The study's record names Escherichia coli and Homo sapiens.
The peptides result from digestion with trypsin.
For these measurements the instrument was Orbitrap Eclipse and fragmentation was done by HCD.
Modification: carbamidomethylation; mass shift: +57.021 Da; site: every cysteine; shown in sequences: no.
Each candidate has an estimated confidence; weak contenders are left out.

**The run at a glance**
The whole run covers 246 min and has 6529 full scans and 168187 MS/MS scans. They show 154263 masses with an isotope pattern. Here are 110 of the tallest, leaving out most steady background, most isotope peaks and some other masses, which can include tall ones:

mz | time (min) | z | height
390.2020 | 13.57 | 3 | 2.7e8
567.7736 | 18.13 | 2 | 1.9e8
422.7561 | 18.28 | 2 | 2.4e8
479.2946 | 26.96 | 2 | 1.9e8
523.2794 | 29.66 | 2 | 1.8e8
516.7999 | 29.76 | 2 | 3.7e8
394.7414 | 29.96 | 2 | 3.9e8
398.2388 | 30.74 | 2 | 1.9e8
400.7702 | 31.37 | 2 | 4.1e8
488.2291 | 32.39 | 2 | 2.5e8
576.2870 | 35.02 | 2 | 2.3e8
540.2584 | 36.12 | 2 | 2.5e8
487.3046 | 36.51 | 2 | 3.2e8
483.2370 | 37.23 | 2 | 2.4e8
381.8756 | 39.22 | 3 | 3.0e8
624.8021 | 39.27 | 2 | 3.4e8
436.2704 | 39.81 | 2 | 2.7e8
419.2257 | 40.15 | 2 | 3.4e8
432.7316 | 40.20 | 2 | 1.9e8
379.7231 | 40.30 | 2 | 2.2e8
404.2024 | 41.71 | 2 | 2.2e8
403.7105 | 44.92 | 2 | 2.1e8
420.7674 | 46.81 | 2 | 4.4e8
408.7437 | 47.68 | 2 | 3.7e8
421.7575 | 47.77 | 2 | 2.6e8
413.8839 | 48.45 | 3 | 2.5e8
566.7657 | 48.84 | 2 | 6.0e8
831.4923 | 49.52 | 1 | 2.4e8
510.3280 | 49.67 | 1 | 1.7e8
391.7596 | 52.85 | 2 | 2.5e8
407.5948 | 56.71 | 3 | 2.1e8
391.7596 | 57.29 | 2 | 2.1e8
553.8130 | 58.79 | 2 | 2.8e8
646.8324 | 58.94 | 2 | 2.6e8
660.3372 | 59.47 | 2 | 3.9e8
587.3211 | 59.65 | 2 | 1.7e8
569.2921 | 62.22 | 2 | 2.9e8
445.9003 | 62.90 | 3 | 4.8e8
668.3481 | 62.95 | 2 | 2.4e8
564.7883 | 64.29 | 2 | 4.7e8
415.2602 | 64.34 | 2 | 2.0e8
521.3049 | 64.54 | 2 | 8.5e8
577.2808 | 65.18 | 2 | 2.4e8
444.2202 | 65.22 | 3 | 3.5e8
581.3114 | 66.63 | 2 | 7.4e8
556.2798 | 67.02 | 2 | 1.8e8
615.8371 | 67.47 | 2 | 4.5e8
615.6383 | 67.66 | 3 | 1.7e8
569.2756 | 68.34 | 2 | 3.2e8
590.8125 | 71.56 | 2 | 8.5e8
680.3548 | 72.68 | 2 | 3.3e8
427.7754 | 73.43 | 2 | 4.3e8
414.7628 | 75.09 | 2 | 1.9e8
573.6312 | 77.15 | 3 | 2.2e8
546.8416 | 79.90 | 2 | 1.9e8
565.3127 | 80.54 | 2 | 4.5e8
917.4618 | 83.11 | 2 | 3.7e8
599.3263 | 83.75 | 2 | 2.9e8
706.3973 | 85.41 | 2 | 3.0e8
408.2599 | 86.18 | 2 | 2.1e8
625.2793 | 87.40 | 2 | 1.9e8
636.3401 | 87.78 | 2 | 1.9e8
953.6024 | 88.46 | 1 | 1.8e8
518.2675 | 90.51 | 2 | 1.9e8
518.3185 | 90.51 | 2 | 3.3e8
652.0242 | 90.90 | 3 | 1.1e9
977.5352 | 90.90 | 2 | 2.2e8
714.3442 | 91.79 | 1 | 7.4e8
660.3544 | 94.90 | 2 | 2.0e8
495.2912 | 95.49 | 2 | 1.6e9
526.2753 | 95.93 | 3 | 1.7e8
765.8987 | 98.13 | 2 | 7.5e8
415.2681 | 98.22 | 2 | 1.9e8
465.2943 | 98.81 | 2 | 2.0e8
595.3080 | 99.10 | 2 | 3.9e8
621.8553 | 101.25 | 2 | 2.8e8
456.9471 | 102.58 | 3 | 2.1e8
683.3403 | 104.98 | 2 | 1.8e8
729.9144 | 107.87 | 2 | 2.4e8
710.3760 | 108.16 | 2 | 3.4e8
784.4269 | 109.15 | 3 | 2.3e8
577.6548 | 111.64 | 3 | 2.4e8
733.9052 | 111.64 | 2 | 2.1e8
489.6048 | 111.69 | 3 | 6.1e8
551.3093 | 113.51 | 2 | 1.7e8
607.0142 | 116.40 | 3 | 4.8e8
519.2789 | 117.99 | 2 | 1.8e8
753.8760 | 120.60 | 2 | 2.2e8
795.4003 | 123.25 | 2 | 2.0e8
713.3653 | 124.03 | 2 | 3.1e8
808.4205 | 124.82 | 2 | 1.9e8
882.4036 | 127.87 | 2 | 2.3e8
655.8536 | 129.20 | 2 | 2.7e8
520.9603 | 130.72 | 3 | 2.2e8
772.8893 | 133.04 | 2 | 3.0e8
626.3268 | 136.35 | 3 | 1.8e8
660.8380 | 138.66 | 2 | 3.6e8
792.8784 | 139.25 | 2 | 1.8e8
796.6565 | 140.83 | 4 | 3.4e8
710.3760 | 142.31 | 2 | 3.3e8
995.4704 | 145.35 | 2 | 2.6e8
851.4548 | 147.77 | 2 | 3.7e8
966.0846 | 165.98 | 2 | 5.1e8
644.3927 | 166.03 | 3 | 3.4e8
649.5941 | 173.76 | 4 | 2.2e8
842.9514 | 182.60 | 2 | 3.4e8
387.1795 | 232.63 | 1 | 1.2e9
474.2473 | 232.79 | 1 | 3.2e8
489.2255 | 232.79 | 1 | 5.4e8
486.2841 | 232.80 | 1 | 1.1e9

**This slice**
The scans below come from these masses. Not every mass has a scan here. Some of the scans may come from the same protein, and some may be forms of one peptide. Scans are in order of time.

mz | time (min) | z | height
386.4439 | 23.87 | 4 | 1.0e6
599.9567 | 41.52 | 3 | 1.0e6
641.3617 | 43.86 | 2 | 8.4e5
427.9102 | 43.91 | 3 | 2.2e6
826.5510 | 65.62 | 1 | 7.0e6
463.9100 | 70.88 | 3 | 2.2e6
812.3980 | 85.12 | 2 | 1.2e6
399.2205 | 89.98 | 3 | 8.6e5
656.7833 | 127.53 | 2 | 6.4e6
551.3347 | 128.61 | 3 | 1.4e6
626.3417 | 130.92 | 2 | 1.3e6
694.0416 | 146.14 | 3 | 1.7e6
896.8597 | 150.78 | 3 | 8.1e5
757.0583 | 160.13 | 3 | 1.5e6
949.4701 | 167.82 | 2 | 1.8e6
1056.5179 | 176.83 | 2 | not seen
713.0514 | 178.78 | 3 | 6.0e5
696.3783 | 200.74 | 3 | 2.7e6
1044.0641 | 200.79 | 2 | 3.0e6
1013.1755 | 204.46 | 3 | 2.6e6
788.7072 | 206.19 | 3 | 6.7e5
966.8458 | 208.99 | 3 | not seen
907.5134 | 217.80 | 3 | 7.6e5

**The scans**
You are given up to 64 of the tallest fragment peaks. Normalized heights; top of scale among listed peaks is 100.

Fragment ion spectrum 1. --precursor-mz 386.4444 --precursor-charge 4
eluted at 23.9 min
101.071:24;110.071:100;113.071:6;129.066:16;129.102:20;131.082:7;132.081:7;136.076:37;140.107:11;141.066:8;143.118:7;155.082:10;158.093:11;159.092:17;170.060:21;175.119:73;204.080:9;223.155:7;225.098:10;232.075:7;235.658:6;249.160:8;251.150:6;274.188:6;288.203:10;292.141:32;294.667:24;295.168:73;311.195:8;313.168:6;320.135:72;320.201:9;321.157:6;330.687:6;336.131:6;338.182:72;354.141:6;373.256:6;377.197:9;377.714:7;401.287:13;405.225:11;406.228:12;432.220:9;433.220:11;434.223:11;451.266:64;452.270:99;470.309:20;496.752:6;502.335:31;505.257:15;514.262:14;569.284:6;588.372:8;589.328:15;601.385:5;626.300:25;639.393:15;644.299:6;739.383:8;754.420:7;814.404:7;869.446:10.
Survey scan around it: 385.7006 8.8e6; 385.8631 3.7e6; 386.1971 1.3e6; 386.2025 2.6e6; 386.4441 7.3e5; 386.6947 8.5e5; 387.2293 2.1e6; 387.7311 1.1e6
Fragment matches: 110.071 imm(H), 129.102 y1-H2O, 136.076 imm(Y), 249.160 a2, 569.284 y11++, 626.300 y6-H2O, 644.299 y6, 739.383 y7-H2O, 814.404 y8
Peptide candidates:
- IYESHVGISSHEGK: 0.60
- something unlisted: 0.40
Source protein: 1,4-alpha-glucan-branching enzyme (GBE1, Q04446), if the peptide is right
Probable co-eluting peptide: GAGTDDHTLIR/3 at m/z 385.86, with 129.066 b2, 175.119 y1, 288.203 y2, 401.287 y3, 502.335 y4, 639.393 y5, 754.420 y6, 869.446 y7

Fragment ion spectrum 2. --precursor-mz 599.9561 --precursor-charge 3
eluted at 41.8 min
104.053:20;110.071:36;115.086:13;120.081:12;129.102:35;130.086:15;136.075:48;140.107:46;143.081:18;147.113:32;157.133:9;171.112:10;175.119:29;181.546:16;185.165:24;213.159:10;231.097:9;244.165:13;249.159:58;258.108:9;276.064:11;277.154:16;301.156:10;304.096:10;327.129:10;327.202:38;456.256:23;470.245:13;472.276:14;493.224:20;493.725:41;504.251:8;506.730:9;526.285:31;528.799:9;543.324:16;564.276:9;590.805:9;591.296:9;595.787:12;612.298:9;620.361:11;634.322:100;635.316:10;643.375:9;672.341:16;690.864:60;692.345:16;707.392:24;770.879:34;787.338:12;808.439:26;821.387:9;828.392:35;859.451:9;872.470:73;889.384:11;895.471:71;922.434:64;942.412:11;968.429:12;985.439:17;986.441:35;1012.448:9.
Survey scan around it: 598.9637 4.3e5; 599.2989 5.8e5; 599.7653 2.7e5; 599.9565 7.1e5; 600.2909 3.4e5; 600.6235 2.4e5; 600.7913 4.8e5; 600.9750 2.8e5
Fragment matches: 115.086 a2, 143.081 b2, 175.119 y1, 258.108 b3, 456.256 y4, 526.285 y9++, 590.805 y10++, 634.322 y11++, 690.864 y12++, 770.879 y13++, 828.392 y14++
Peptide candidates:
- AADCISEPVNREPPSR: 0.99
Source protein: Glycerol-3-phosphate dehydrogenase, mitochondrial (GPD2, P43304)

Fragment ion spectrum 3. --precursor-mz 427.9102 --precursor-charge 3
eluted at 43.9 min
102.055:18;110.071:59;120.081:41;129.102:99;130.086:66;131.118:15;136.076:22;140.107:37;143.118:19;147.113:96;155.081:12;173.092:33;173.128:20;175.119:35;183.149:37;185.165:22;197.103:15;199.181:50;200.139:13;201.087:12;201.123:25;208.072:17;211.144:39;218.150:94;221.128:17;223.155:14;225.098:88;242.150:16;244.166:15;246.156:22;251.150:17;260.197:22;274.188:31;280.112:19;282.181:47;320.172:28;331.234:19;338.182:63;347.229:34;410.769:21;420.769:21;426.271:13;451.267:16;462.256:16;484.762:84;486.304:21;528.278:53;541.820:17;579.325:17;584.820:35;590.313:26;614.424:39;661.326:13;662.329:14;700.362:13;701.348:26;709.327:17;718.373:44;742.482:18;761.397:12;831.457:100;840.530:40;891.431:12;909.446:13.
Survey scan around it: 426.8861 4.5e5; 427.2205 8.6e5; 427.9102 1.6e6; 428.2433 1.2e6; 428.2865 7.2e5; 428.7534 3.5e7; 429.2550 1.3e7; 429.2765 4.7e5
Fragment matches: 110.071 imm(H), 129.102 y1-H2O, 130.086 y1-NH3, 147.113 y1, 199.181 a2, 260.197 y2, 320.172 int(LSH-H2O), 338.182 int(LSH), 347.229 y3, 451.267 b4, 462.256 y4, 484.762 y8++, 528.278 y9++, 584.820 y10++, 590.313 y5, 700.362 y6-H2O, 701.348 y6-NH3, 718.373 y6, 831.457 y7
Peptide candidates:
- ILSHLQQDSLK: 0.99
Source protein: Probable ATP-dependent RNA helicase DDX56 (DDX56, Q9NY93)

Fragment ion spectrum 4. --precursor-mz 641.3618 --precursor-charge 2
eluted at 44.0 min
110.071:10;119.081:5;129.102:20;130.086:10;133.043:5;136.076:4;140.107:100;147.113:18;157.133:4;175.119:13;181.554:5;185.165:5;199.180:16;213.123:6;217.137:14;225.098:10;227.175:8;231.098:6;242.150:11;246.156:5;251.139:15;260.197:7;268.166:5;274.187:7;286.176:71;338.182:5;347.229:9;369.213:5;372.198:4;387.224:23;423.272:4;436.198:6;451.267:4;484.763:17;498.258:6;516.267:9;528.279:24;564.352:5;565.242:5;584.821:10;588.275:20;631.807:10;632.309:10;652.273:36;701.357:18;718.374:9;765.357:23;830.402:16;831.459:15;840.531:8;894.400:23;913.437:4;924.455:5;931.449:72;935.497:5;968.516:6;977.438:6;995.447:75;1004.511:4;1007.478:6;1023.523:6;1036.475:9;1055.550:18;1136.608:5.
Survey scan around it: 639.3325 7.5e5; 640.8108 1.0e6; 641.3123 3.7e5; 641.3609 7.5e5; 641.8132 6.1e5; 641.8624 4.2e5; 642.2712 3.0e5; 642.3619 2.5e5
The same neutral mass as scan 3, in a different charge state and at about the same time. The peaks in common include that scan's y1, y2, y3, y6, y7, y8++, y9++ and y10++.
Fragment matches: 110.071 imm(H), 129.102 y1-H2O, 130.086 y1-NH3, 147.113 y1, 199.180 a2, 227.175 b2, 260.197 y2, 338.182 int(LSH), 347.229 y3, 423.272 a4, 451.267 b4, 484.763 y8++, 528.279 y9++, 564.352 b5, 584.821 y10++, 718.374 y6, 831.459 y7, 935.497 b8, 968.516 y8, 1004.511 b9-H2O, 1055.550 y9
Peptide candidates:
- ILSHLQQDSLK: 0.99
Source protein: Probable ATP-dependent RNA helicase DDX56 (DDX56, Q9NY93)

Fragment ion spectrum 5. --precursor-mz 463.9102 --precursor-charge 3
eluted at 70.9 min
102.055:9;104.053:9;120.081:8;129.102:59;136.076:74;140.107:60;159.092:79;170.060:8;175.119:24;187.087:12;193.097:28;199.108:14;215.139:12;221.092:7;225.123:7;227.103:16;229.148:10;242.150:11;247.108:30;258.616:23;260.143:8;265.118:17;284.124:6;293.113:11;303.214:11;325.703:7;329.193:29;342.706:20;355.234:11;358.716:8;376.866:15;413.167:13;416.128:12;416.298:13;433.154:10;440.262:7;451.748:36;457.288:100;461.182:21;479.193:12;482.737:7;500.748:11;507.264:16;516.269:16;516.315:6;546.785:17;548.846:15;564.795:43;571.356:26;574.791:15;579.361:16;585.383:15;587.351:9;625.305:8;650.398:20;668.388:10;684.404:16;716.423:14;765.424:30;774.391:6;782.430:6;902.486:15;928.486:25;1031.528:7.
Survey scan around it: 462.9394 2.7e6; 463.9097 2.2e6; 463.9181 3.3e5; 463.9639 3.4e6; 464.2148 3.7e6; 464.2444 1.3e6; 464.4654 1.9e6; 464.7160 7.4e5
Fragment matches: 136.076 imm(Y), 175.119 y1, 225.123 b2-NH3, 242.150 b2, 303.214 y2, 325.703 y5++, 416.298 y3, 574.791 y9++, 579.361 y4, 650.398 y5, 765.424 y6, 928.486 y7
Peptide candidates:
- GK(prop)GYYDAYLKR: 0.90
Source protein: 5-formyltetrahydrofolate cyclo-ligase (MTHFS, P49914)

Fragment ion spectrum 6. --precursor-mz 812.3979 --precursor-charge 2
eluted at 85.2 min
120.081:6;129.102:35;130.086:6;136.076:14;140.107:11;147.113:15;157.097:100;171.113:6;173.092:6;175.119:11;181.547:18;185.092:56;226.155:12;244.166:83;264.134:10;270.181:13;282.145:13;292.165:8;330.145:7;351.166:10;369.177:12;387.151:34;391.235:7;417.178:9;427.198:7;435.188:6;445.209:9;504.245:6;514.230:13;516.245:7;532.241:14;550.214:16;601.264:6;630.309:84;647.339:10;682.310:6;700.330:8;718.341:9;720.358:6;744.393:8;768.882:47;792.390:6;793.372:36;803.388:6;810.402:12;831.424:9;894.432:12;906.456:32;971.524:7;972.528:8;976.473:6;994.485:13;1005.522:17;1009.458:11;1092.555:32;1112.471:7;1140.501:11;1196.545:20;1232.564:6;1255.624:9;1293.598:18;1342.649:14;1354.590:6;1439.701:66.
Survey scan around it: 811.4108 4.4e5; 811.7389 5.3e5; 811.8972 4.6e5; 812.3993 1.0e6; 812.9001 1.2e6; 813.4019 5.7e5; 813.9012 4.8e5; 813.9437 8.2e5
Fragment matches: 129.102 y1-H2O, 130.086 y1-NH3, 136.076 imm(Y), 147.113 y1, 157.097 a2, 185.092 b2, 226.155 y2-H2O, 244.166 y2, 264.134 b3-H2O, 282.145 b3, 351.166 b4-H2O, 369.177 b4, 387.151 int(PSSD), 435.188 int(PSYS), 445.209 int(PPSY), 504.245 a5, 514.230 b5-H2O, 532.241 b5, 601.264 b6-H2O, 630.309 y6, 647.339 int(PSYSVL), 700.330 b7-H2O, 718.341 b7, 720.358 y13++, 768.882 y14++, 793.372 y7, 803.388 p-H2O++, 831.424 b8, 906.456 y8, 976.473 b9-H2O, 994.485 b9, 1005.522 y9, 1092.555 y10, 1255.624 y11, 1342.649 y12, 1439.701 y13
Peptide candidates:
- SPPSYSVLYPSSDPK: 0.99
Source protein: Synaptopodin (SYNPO, Q8N3V7)

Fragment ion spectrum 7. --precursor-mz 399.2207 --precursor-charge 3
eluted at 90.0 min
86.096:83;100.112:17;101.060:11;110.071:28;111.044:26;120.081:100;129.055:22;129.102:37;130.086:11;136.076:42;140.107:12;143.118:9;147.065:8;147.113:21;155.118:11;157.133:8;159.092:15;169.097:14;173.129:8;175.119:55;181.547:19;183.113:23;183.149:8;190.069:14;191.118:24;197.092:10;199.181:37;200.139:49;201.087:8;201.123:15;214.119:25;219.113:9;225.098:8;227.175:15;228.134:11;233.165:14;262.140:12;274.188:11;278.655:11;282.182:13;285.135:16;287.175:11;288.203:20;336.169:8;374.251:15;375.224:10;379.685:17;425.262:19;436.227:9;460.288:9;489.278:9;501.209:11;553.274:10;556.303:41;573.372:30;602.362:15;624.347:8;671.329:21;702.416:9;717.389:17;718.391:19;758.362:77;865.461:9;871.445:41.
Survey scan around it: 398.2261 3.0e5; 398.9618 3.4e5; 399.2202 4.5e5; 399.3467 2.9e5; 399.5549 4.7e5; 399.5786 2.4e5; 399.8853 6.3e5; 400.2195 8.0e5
Fragment matches: 86.096 imm(L/I), 120.081 imm(F), 175.119 y1, 233.165 a2, 374.251 y3, 489.278 y4, 602.362 y5, 717.389 y6
Peptide candidates:
- IFAFDLDAKR: 0.99
Source protein: 28S rRNA (cytosine-C(5))-methyltransferase (NSUN5, Q96P11)
Probable co-eluting peptide: VNILSDMHLR/3 at m/z 399.89, with 214.119 b2, 288.203 y2, 425.262 y3, 556.303 y4, 671.329 y5, 758.362 y6, 871.445 y7

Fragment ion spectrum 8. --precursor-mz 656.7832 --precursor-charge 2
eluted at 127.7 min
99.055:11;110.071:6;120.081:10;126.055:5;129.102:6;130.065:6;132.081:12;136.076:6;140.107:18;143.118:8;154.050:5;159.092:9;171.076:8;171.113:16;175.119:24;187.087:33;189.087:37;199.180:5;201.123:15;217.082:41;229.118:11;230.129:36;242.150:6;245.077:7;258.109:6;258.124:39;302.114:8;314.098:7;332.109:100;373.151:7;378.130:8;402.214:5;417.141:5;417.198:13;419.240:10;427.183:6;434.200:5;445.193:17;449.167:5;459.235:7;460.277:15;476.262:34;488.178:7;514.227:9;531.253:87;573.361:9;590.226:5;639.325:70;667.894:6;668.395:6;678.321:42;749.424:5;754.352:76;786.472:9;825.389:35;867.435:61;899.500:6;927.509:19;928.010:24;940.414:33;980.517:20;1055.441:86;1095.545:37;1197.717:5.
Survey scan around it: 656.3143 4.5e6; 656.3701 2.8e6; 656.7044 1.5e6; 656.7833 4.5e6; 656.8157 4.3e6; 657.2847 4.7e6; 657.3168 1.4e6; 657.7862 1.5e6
Fragment matches: 120.081 imm(F), 159.092 imm(W), 175.119 y1, 230.129 a2, 258.124 b2, 373.151 b3, 378.130 int(DDF), 417.141 int(WDD), 434.200 y4, 488.178 b4, 514.227 y5-NH3, 531.253 y5, 678.321 y6, 825.389 y7, 940.414 y8, 1055.441 y9
Peptide candidates:
- AWDDFFPGSDR: 0.99
Source protein: PRA1 family protein 3 (ARL6IP5, O75915)
Probable co-eluting peptide: SEDLLDYGPFR/2 at m/z 656.31, with 217.082 b2, 332.109 b3, 419.240 y3, 445.193 b4, 476.262 y4, 639.325 y5, 754.352 y6, 867.435 y7, 980.517 y8, 1095.545 y9

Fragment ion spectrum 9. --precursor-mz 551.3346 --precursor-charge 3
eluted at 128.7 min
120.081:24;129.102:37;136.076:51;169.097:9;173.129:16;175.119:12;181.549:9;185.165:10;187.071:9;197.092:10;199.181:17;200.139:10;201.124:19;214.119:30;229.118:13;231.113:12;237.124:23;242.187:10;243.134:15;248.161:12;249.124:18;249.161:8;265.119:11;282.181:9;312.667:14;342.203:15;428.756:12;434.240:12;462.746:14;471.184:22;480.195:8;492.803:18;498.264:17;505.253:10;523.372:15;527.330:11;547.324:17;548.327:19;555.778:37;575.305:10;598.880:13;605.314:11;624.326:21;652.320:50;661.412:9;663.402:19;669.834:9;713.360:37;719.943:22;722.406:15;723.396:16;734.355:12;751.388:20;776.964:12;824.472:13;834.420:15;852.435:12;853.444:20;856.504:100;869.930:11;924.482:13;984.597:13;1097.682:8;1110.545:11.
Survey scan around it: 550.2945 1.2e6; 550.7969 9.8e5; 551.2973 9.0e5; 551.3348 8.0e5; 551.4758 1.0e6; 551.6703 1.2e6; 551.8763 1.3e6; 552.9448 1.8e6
Fragment matches: 175.119 y1, 197.092 b2-NH3, 214.119 b2, 342.203 int(LEV), 428.756 y6++, 492.803 y7++, 598.880 y9++, 663.402 y10++, 719.943 y11++, 776.964 y12++, 856.504 y6, 984.597 y7, 1097.682 y8
Peptide candidates:
- VNLEVIKPWITK(prop)R: 0.70
- something unlisted: 0.30
Source protein: Serine/arginine repetitive matrix protein 1 (SRRM1, Q8IYB3), if the peptide is right

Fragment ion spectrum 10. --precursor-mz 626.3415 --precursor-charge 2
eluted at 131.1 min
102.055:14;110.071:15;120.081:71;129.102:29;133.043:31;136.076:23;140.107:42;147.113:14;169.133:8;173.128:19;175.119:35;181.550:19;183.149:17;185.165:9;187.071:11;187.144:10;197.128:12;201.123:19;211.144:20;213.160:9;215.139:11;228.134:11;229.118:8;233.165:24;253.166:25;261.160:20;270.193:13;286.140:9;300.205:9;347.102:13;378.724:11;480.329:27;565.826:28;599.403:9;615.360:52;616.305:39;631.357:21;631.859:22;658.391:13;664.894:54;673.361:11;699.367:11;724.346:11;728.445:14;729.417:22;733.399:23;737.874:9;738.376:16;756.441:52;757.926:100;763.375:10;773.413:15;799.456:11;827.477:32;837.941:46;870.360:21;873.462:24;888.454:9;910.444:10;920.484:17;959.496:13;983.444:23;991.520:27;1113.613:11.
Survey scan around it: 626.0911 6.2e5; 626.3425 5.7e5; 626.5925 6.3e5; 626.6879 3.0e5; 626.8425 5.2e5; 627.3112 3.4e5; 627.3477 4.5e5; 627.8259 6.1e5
Against scan 7, this peptide measures about 56.03 Da heavier. Shared peaks include scan 7's y1. Shifted by that mass: scan 7's y5 to 658.391, y6 to 773.413.
Fragment matches: 120.081 imm(F), 175.119 y1, 233.165 a2, 261.160 b2, 658.391 y5, 773.413 y6, 920.484 y7, 991.520 y8
Peptide candidates:
- IFAFDLDAK(prop)R: 0.75
- something unlisted: 0.25
Source protein: 28S rRNA (cytosine-C(5))-methyltransferase (NSUN5, Q96P11), if the peptide is right

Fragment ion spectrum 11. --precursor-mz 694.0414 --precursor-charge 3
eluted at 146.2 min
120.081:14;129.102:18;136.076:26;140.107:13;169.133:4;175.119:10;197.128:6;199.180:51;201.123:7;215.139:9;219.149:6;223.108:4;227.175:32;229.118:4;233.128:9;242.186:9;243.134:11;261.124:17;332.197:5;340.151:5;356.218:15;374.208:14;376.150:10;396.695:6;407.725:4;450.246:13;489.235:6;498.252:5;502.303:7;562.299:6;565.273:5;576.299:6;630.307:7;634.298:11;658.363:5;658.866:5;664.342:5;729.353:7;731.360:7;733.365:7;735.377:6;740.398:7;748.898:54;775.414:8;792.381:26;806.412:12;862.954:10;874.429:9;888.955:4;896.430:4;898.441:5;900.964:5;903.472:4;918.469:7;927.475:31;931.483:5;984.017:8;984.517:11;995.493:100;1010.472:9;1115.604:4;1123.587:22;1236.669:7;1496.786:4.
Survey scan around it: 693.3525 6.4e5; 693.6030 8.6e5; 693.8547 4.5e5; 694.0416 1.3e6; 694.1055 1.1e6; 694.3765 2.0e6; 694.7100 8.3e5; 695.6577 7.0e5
Fragment matches: 120.081 imm(F), 136.076 imm(Y), 175.119 y1, 199.180 a2, 201.123 int(ID-CO), 215.139 int(LE-CO), 227.175 b2, 229.118 int(ID), 233.128 int(PY-CO), 242.186 int(LK), 243.134 int(LE), 261.124 int(PY), 356.218 b3, 374.208 int(PYL), 376.150 int(DPY), 450.246 y3, 489.235 int(IDPY), 498.252 y8++, 502.303 int(PYLK), 562.299 y9++, 565.273 y4, 664.342 y5, 735.377 y6, 748.898 y12++, 806.412 y13++, 862.954 y14++, 898.441 y7, 918.469 y15-H2O++, 927.475 y15++, 984.017 y16++, 984.517 y16++ 13C, 995.493 y8, 1123.587 y9, 1236.669 y10, 1496.786 y12
Peptide candidates:
- LLEIDPYLKPYAVDFQR: 0.99
Source protein: 1,4-alpha-glucan-branching enzyme (GBE1, Q04446)

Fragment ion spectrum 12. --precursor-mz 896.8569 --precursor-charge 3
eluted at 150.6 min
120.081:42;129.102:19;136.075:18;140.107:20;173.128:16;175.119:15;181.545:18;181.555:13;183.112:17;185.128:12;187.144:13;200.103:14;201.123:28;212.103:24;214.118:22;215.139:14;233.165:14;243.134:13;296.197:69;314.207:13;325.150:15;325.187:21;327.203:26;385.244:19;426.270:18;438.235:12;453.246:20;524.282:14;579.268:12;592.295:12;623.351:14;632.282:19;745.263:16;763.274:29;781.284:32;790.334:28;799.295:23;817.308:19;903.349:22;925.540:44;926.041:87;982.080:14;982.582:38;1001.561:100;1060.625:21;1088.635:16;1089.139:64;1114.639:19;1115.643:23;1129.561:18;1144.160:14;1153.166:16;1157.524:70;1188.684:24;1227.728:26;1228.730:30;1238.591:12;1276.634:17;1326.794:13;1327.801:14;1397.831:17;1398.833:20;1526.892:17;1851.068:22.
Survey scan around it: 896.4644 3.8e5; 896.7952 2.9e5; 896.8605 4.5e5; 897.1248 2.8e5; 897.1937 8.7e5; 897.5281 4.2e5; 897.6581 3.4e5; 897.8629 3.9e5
Fragment matches: 129.102 y1-H2O, 173.128 a2, 183.112 b2-H2O, 201.123 b2, 214.118 int(GGV), 296.197 b3-H2O, 314.207 b3, 325.187 int(LPN), 327.203 int(GGVL), 385.244 b4, 453.246 int(PNIQ), 524.282 int(PNIQA), 592.295 y5, 623.351 int(PNIQAV), 925.540 y16++, 926.041 y16++ 13C, 982.080 y17++, 1001.561 y8, 1088.635 y20++, 1114.639 y9, 1115.643 y9 13C, 1144.160 y21-NH3++, 1227.728 y10, 1228.730 y10 13C, 1326.794 y11, 1327.801 y11 13C, 1397.831 y12, 1398.833 y12 13C
Peptide candidates:
- VTIAQGGVLPNIQAVLLPK(prop)KTESQK: 0.50
- VTIAQGGVLPNIQAVLLPKK(prop)TESQK: 0.35
Source protein: Histone H2A.J (H2AJ, Q9BTM1)

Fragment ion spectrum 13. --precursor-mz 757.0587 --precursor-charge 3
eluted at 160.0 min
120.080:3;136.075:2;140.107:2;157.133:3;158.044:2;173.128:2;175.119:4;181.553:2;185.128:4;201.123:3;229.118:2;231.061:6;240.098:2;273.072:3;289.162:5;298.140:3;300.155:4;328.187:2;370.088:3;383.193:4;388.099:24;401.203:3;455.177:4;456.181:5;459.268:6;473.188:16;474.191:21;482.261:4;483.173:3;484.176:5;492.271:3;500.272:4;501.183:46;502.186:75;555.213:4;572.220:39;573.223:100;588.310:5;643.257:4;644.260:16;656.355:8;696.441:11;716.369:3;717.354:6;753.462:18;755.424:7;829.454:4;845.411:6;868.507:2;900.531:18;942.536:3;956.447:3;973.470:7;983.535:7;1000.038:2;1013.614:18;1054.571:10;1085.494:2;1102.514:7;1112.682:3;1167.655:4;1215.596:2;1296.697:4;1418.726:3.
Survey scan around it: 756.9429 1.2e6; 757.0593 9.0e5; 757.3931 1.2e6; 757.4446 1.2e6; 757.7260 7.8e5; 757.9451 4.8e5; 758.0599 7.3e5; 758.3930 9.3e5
Fragment matches: 175.119 y1, 289.162 y2, 459.268 y4, 492.271 b9++, 588.310 y5, 656.355 b6, 717.354 y6, 755.424 b7, 845.411 y7, 868.507 b8, 956.447 y8-NH3, 973.470 y8, 983.535 b9, 1054.571 b10, 1085.494 y9-NH3, 1102.514 y9, 1167.655 b11, 1215.596 y10, 1296.697 b12
Peptide candidates:
- RTPMGIVLDALEQQEEGINR: 0.99
Source protein: PRA1 family protein 3 (ARL6IP5, O75915)
Probable co-eluting peptide: ALDTVLFGPPLLTR/2 at m/z 756.94, with 185.128 b2, 300.155 b3, 401.203 b4, 500.272 b5, 696.441 y6, 753.462 y7, 900.531 y8, 1013.614 y9, 1112.682 y10

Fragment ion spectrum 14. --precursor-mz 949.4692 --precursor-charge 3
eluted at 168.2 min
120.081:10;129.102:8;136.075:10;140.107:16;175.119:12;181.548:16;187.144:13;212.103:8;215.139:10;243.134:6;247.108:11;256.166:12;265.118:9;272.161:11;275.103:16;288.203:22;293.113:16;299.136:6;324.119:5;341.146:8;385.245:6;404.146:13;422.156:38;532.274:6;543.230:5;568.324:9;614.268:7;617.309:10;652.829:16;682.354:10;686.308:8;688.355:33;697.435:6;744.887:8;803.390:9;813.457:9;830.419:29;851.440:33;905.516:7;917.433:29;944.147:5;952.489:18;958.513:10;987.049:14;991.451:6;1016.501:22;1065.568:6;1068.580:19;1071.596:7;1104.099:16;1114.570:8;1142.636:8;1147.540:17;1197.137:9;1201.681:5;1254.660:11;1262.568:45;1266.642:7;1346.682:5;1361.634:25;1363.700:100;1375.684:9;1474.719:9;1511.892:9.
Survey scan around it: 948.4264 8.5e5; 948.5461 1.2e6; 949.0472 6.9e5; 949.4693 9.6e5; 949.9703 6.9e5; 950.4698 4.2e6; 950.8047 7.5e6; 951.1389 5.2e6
Fragment matches: none
Peptide candidates: no peptide assigned

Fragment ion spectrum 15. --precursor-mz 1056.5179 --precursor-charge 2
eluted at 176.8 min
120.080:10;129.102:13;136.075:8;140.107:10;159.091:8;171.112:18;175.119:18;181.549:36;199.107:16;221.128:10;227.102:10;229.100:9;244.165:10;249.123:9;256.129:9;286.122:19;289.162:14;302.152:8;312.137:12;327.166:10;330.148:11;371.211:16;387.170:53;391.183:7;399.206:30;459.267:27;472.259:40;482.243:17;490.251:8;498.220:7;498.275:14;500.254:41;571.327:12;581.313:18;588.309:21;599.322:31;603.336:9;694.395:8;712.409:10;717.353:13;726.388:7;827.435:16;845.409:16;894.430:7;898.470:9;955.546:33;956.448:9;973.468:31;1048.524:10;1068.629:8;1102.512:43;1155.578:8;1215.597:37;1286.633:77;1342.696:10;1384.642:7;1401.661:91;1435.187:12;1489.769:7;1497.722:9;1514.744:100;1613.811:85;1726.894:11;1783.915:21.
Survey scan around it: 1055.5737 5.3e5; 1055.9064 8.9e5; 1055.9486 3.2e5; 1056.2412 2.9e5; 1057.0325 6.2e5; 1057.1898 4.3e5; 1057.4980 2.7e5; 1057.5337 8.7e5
Fragment matches: none
Peptide candidates: not identified

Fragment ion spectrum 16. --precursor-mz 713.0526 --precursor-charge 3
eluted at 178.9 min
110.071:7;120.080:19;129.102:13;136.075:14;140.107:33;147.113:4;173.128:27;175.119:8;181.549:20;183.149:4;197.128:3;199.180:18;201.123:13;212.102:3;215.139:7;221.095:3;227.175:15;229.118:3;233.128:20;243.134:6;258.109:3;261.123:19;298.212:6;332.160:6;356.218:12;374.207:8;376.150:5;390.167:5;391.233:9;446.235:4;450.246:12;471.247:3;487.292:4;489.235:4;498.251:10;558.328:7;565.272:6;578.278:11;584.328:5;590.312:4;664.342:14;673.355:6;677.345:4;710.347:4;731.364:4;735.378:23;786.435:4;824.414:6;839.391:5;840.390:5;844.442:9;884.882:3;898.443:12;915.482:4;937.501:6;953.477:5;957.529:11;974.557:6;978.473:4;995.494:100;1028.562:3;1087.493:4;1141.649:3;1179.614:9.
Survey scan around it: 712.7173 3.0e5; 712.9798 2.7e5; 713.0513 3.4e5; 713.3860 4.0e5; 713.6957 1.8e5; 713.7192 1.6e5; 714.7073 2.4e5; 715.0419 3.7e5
Fragment matches: 120.080 imm(F), 136.075 imm(Y), 175.119 y1, 199.180 a2, 201.123 int(ID-CO), 215.139 int(LE-CO), 227.175 b2, 229.118 int(ID), 233.128 int(PY-CO), 243.134 int(LE), 261.123 int(PY), 298.212 int(LK(prop)), 332.160 int(PYA), 356.218 b3, 374.207 int(PYL), 376.150 int(DPY), 450.246 y3, 471.247 int(LEID), 489.235 int(IDPY), 498.251 y8++, 558.328 int(PYLK(prop)), 565.272 y4, 584.328 b5, 590.312 y9++, 664.342 y5, 735.378 y6, 786.435 b13++, 844.442 b7, 898.443 y7, 957.529 b8, 978.473 y8-NH3, 995.494 y8, 1141.649 b9, 1179.614 y9
Peptide candidates:
- LLEIDPYLK(prop)PYAVDFQR with an M+1 precursor: 0.90
Source protein: 1,4-alpha-glucan-branching enzyme (GBE1, Q04446)

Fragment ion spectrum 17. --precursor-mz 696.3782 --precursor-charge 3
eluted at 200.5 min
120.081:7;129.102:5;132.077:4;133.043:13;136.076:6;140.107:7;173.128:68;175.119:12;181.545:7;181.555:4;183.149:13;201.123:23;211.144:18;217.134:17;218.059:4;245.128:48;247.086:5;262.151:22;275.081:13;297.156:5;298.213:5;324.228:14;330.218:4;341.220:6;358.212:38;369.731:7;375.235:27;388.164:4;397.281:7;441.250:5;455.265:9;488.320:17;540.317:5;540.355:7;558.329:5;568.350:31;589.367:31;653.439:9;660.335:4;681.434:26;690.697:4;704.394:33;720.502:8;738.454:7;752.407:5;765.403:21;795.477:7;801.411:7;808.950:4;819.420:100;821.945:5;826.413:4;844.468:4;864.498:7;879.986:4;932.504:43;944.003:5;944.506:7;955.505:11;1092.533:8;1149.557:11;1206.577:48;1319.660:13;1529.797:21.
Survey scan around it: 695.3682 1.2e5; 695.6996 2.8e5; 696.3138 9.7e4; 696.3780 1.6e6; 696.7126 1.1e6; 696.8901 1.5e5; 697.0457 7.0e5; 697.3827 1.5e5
Fragment matches: 120.081 imm(F), 133.043 imm(C(cam)), 173.128 a2, 175.119 y1, 183.149 int(LP-CO), 201.123 b2, 211.144 int(LP), 217.134 int(PF-CO), 218.059 int(GC), 245.128 int(PF), 262.151 y2, 275.081 int(GGC), 324.228 int(LPL), 341.220 int(LLGG), 358.212 y3-NH3, 375.235 y3, 388.164 int(LGGC), 455.265 int(PFLP), 488.320 y4, 540.317 b5-H2O, 558.329 b5, 568.350 int(PFLPL), 589.367 y5, 660.335 y12++, 681.434 int(PFLPLL), 690.697 p-NH3+++, 704.394 y6, 765.403 y14++, 801.411 y7-H2O, 819.420 y7, 821.945 y15++, 932.504 y8, 944.003 y17++, 944.506 y17++ 13C, 1092.533 y9, 1149.557 y10, 1206.577 y11, 1319.660 y12, 1529.797 y14
Peptide candidates:
- TVPFLPLLGGCIDDTILSR: 0.99
Source protein: Large ribosomal subunit protein uL10m (MRPL10, Q7Z7H8)

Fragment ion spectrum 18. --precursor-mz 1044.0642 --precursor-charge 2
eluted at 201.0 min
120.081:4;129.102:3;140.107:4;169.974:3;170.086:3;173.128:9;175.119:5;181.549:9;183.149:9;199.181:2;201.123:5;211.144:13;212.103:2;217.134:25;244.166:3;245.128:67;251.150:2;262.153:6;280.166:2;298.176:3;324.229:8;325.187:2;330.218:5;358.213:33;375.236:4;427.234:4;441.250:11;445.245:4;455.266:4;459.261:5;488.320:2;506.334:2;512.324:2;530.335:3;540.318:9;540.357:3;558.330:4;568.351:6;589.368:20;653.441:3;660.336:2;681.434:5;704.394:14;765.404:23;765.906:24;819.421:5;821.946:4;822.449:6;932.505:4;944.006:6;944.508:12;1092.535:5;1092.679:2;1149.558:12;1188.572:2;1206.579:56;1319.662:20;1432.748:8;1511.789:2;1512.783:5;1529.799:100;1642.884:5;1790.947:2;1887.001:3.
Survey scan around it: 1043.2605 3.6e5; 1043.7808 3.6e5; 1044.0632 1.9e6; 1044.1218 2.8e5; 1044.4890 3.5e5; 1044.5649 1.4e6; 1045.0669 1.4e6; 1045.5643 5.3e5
The same neutral mass as scan 17, at another charge. Shared peaks include that scan's y10, y11, y12, y12++, y14, y14++, y15++ and y17++.
Fragment matches: 120.081 imm(F), 173.128 a2, 175.119 y1, 183.149 int(LP-CO), 201.123 b2, 211.144 int(LP), 217.134 int(PF-CO), 245.128 int(PF), 262.153 y2, 280.166 b3-H2O, 298.176 b3, 324.229 int(LPL), 358.213 y3-NH3, 375.236 y3, 427.234 b4-H2O, 445.245 b4, 455.266 int(PFLP), 488.320 y4, 530.335 a5, 540.318 b5-H2O, 558.330 b5, 568.351 int(PFLPL), 589.368 y5, 660.336 y12++, 681.434 int(PFLPLL), 704.394 y6, 765.404 y14++, 765.906 y14++ 13C, 819.421 y7, 821.946 y15++, 822.449 y15++ 13C, 932.505 y8, 944.006 y17++, 944.508 y17++ 13C, 1092.535 y9, 1149.558 y10, 1188.572 y11-H2O, 1206.579 y11, 1319.662 y12, 1432.748 y13, 1511.789 y14-H2O, 1512.783 y14-NH3, 1529.799 y14, 1642.884 y15, 1887.001 y17
Peptide candidates:
- TVPFLPLLGGCIDDTILSR: 0.99
Source protein: Large ribosomal subunit protein uL10m (MRPL10, Q7Z7H8)

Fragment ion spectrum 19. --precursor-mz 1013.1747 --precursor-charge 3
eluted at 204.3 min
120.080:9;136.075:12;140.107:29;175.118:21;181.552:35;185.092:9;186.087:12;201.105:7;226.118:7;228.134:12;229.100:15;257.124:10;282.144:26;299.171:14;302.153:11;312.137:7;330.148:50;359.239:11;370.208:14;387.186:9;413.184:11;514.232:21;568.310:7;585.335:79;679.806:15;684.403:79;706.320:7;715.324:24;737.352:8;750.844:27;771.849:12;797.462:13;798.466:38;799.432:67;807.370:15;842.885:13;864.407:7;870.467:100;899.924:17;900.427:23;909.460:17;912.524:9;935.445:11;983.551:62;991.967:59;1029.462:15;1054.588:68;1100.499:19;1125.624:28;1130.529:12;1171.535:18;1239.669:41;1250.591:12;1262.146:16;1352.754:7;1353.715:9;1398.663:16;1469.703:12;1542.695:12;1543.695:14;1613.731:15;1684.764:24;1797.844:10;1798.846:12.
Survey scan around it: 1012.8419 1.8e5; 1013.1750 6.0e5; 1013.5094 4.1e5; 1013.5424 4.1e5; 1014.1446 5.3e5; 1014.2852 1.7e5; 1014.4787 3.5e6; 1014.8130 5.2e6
Fragment matches: 136.075 imm(Y), 175.118 y1, 186.087 b2, 201.105 int(PM-CO), 228.134 int(LN), 229.100 int(PM), 257.124 int(NAA), 299.171 int(ALN), 312.137 int(PMT-H2O), 330.148 int(PMT), 359.239 y3, 370.208 int(AALN), 568.310 y5-NH3, 585.335 y5, 684.403 y6, 799.432 y7, 870.467 y8, 899.924 b17++, 900.427 b17++ 13C, 983.551 y9, 1054.588 y10, 1125.624 y11, 1239.669 y12, 1262.146 y24++, 1352.754 y13, 1543.695 b14, 1798.846 b17
Peptide candidates:
- (carb)-AAPMTPAARPEDYEAALNAALADVPELAR: 0.70
- something unlisted: 0.30
Source protein: 1,4-alpha-glucan-branching enzyme (GBE1, Q04446), if the peptide is right

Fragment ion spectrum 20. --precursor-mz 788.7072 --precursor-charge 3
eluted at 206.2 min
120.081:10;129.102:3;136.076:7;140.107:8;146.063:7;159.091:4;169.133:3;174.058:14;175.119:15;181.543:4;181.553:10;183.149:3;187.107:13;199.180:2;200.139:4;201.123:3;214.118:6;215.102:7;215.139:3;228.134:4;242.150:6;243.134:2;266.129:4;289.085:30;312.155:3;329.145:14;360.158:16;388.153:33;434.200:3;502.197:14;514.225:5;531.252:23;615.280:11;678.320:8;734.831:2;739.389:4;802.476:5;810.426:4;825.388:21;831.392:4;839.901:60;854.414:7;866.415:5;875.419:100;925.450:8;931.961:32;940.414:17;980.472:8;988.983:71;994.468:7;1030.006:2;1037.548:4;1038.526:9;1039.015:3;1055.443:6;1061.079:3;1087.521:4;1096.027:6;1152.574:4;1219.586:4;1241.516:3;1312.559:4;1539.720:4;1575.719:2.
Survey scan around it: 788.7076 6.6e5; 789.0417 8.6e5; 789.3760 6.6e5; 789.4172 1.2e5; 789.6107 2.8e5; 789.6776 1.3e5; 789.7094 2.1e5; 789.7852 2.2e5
Relative to scan 8, the neutral mass is about 1051.55 Da heavier. The peaks in common include that scan's y1, y4, y5, y6, y7, y8 and y9. Shifted by that mass: scan 8's b4 to 1539.720 (b13 here).
Fragment matches: 120.081 imm(F), 146.063 a1, 159.091 imm(W), 174.058 b1, 175.119 y1, 187.107 int(DV-CO), 200.139 int(NI-CO), 214.118 int(VN), 215.102 int(DV), 228.134 int(NI), 266.129 y5++, 289.085 b2, 329.145 int(DVN), 360.158 a3, 388.153 b3, 434.200 y4, 502.197 b4, 514.225 y5-NH3, 531.252 y5, 615.280 b5, 678.320 y6, 734.831 y12++, 739.389 int(PLRAWD), 825.388 y7, 831.392 y14-NH3++, 839.901 y14++, 866.415 y15-H2O++, 875.419 y15++, 931.961 y16++, 940.414 y8, 980.472 y17-NH3++, 988.983 y17++, 994.468 b17++, 1030.006 y18-NH3++, 1038.526 y18++, 1055.443 y9, 1087.521 y19-NH3++, 1096.027 y19++, 1241.516 y10, 1312.559 y11, 1539.720 b13
Peptide candidates:
- (ac)-MDVNIAPLRAWDDFFPGSDR: 0.99
Source protein: PRA1 family protein 3 (ARL6IP5, O75915)

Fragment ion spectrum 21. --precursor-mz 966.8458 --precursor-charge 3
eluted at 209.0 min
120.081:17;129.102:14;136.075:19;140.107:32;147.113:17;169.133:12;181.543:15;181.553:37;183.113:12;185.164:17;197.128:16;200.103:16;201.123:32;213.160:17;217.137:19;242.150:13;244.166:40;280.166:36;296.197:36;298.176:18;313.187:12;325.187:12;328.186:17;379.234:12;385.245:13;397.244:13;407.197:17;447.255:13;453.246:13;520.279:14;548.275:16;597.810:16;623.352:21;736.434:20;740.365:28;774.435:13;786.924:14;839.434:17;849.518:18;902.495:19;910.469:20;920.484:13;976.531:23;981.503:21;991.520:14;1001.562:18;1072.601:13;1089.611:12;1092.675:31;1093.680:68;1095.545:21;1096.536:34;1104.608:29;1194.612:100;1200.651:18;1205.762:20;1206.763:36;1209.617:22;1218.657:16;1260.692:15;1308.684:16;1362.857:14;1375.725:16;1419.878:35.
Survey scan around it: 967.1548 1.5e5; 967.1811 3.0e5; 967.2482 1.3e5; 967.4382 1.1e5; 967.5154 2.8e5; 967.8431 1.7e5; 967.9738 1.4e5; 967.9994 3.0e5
Fragment matches: 129.102 y1-H2O, 136.075 imm(Y), 147.113 y1, 242.150 int(AAV), 280.166 int(PVT-H2O), 296.197 int(VPV), 298.176 int(PVT), 328.186 int(VLD), 397.244 int(VPVT), 407.197 y3, 520.279 y4, 548.275 b9++, 597.810 b10++, 740.365 y6, 786.924 b14-H2O++, 839.434 y7, 902.495 y17++, 910.469 y8, 981.503 b8, 1095.545 b9, 1096.536 y10, 1194.612 b10, 1209.617 y11, 1308.684 y12, 1375.725 y25-NH3++
Peptide candidates:
- MAK(prop)ALCHLNVPVTVVLDAAVGYIMEK: 0.40
- something unlisted: 0.60
Source protein: Translation initiation factor eIF2B subunit alpha (EIF2B1, Q14232), if the peptide is right

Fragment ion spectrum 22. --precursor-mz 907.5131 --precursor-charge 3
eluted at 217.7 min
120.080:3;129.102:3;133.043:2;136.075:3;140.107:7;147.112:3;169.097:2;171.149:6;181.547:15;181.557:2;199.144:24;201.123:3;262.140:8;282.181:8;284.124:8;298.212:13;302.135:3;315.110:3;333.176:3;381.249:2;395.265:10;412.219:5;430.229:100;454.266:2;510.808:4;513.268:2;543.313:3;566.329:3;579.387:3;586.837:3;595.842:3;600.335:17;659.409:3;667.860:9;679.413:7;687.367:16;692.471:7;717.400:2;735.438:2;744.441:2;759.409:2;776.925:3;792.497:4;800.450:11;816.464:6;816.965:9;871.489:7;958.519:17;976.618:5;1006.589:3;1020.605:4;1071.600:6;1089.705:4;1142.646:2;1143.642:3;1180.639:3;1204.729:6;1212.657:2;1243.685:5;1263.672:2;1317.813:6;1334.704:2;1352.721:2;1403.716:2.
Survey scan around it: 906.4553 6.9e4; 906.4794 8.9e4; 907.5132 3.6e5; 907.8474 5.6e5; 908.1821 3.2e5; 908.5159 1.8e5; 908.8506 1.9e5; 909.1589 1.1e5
Fragment matches: 129.102 y1-H2O, 133.043 imm(C(cam)), 147.112 y1, 169.097 int(PA), 171.149 a2, 199.144 b2, 201.123 int(LS), 262.140 y2, 282.181 int(PK(prop)), 284.124 int(PAD), 298.212 b3, 333.176 y3, 381.249 int(VPK(prop)), 395.265 b4, 412.219 y4-H2O, 430.229 y4, 543.313 y5, 566.329 int(PK(prop)IGN), 579.387 b5, 600.335 y6, 659.409 b12++, 679.413 int(PK(prop)IGNI), 687.367 y7, 692.471 b6, 800.450 y8, 816.464 b15-H2O++, 816.965 b15-H2O++ 13C, 871.489 y9, 958.519 y10, 976.618 b9, 1071.600 y11, 1089.705 b10, 1142.646 y12, 1143.642 y12 13C, 1204.729 b11, 1243.685 y13, 1317.813 b12, 1403.716 y14
Peptide candidates:
- VVVPK(prop)IGNILDLCTALSALSGIPADK: 0.90
Source protein: Ubiquitin carboxyl-terminal hydrolase 15 (USP15, Q9Y4E8)

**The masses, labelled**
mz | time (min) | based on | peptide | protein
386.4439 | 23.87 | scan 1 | IYESHVGISSHEGK (uncertain) | GBE1, if the peptide is right
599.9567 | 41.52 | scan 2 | AADCISEPVNREPPSR | GPD2
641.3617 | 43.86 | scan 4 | ILSHLQQDSLK | DDX56
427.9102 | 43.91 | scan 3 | ILSHLQQDSLK | DDX56
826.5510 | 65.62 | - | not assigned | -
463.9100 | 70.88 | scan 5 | GK(prop)GYYDAYLKR | MTHFS
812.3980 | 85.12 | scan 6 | SPPSYSVLYPSSDPK | SYNPO
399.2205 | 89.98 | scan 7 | IFAFDLDAKR | NSUN5
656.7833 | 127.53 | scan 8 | AWDDFFPGSDR | ARL6IP5
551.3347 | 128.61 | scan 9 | VNLEVIKPWITK(prop)R (uncertain) | SRRM1, if the peptide is right
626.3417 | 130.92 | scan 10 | IFAFDLDAK(prop)R (uncertain) | NSUN5, if the peptide is right
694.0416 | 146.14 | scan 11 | LLEIDPYLKPYAVDFQR | GBE1
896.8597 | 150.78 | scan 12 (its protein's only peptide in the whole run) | VTIAQGGVLPNIQAVLLPK(prop)KTESQK (site uncertain) | H2AJ (rests on one peptide)
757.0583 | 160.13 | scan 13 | RTPMGIVLDALEQQEEGINR | ARL6IP5
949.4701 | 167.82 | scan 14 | not assigned | -
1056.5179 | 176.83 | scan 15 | not assigned | -
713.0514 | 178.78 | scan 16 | LLEIDPYLK(prop)PYAVDFQR with an M+1 precursor | GBE1
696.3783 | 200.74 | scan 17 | TVPFLPLLGGCIDDTILSR | MRPL10
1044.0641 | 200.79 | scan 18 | TVPFLPLLGGCIDDTILSR | MRPL10
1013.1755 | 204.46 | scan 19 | (carb)-AAPMTPAARPEDYEAALNAALADVPELAR (uncertain) | GBE1, if the peptide is right
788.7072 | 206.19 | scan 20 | (ac)-MDVNIAPLRAWDDFFPGSDR | ARL6IP5
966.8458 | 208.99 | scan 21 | MAK(prop)ALCHLNVPVTVVLDAAVGYIMEK (only a guess) | EIF2B1, if the peptide is right
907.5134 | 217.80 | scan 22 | VVVPK(prop)IGNILDLCTALSALSGIPADK | USP15

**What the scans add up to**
- Scans 8, 13 and 20: 3 peptides of PRA1 family protein 3 (ARL6IP5, O75915). These scans cover residues 1-20 and 159-178 of its 188 residues.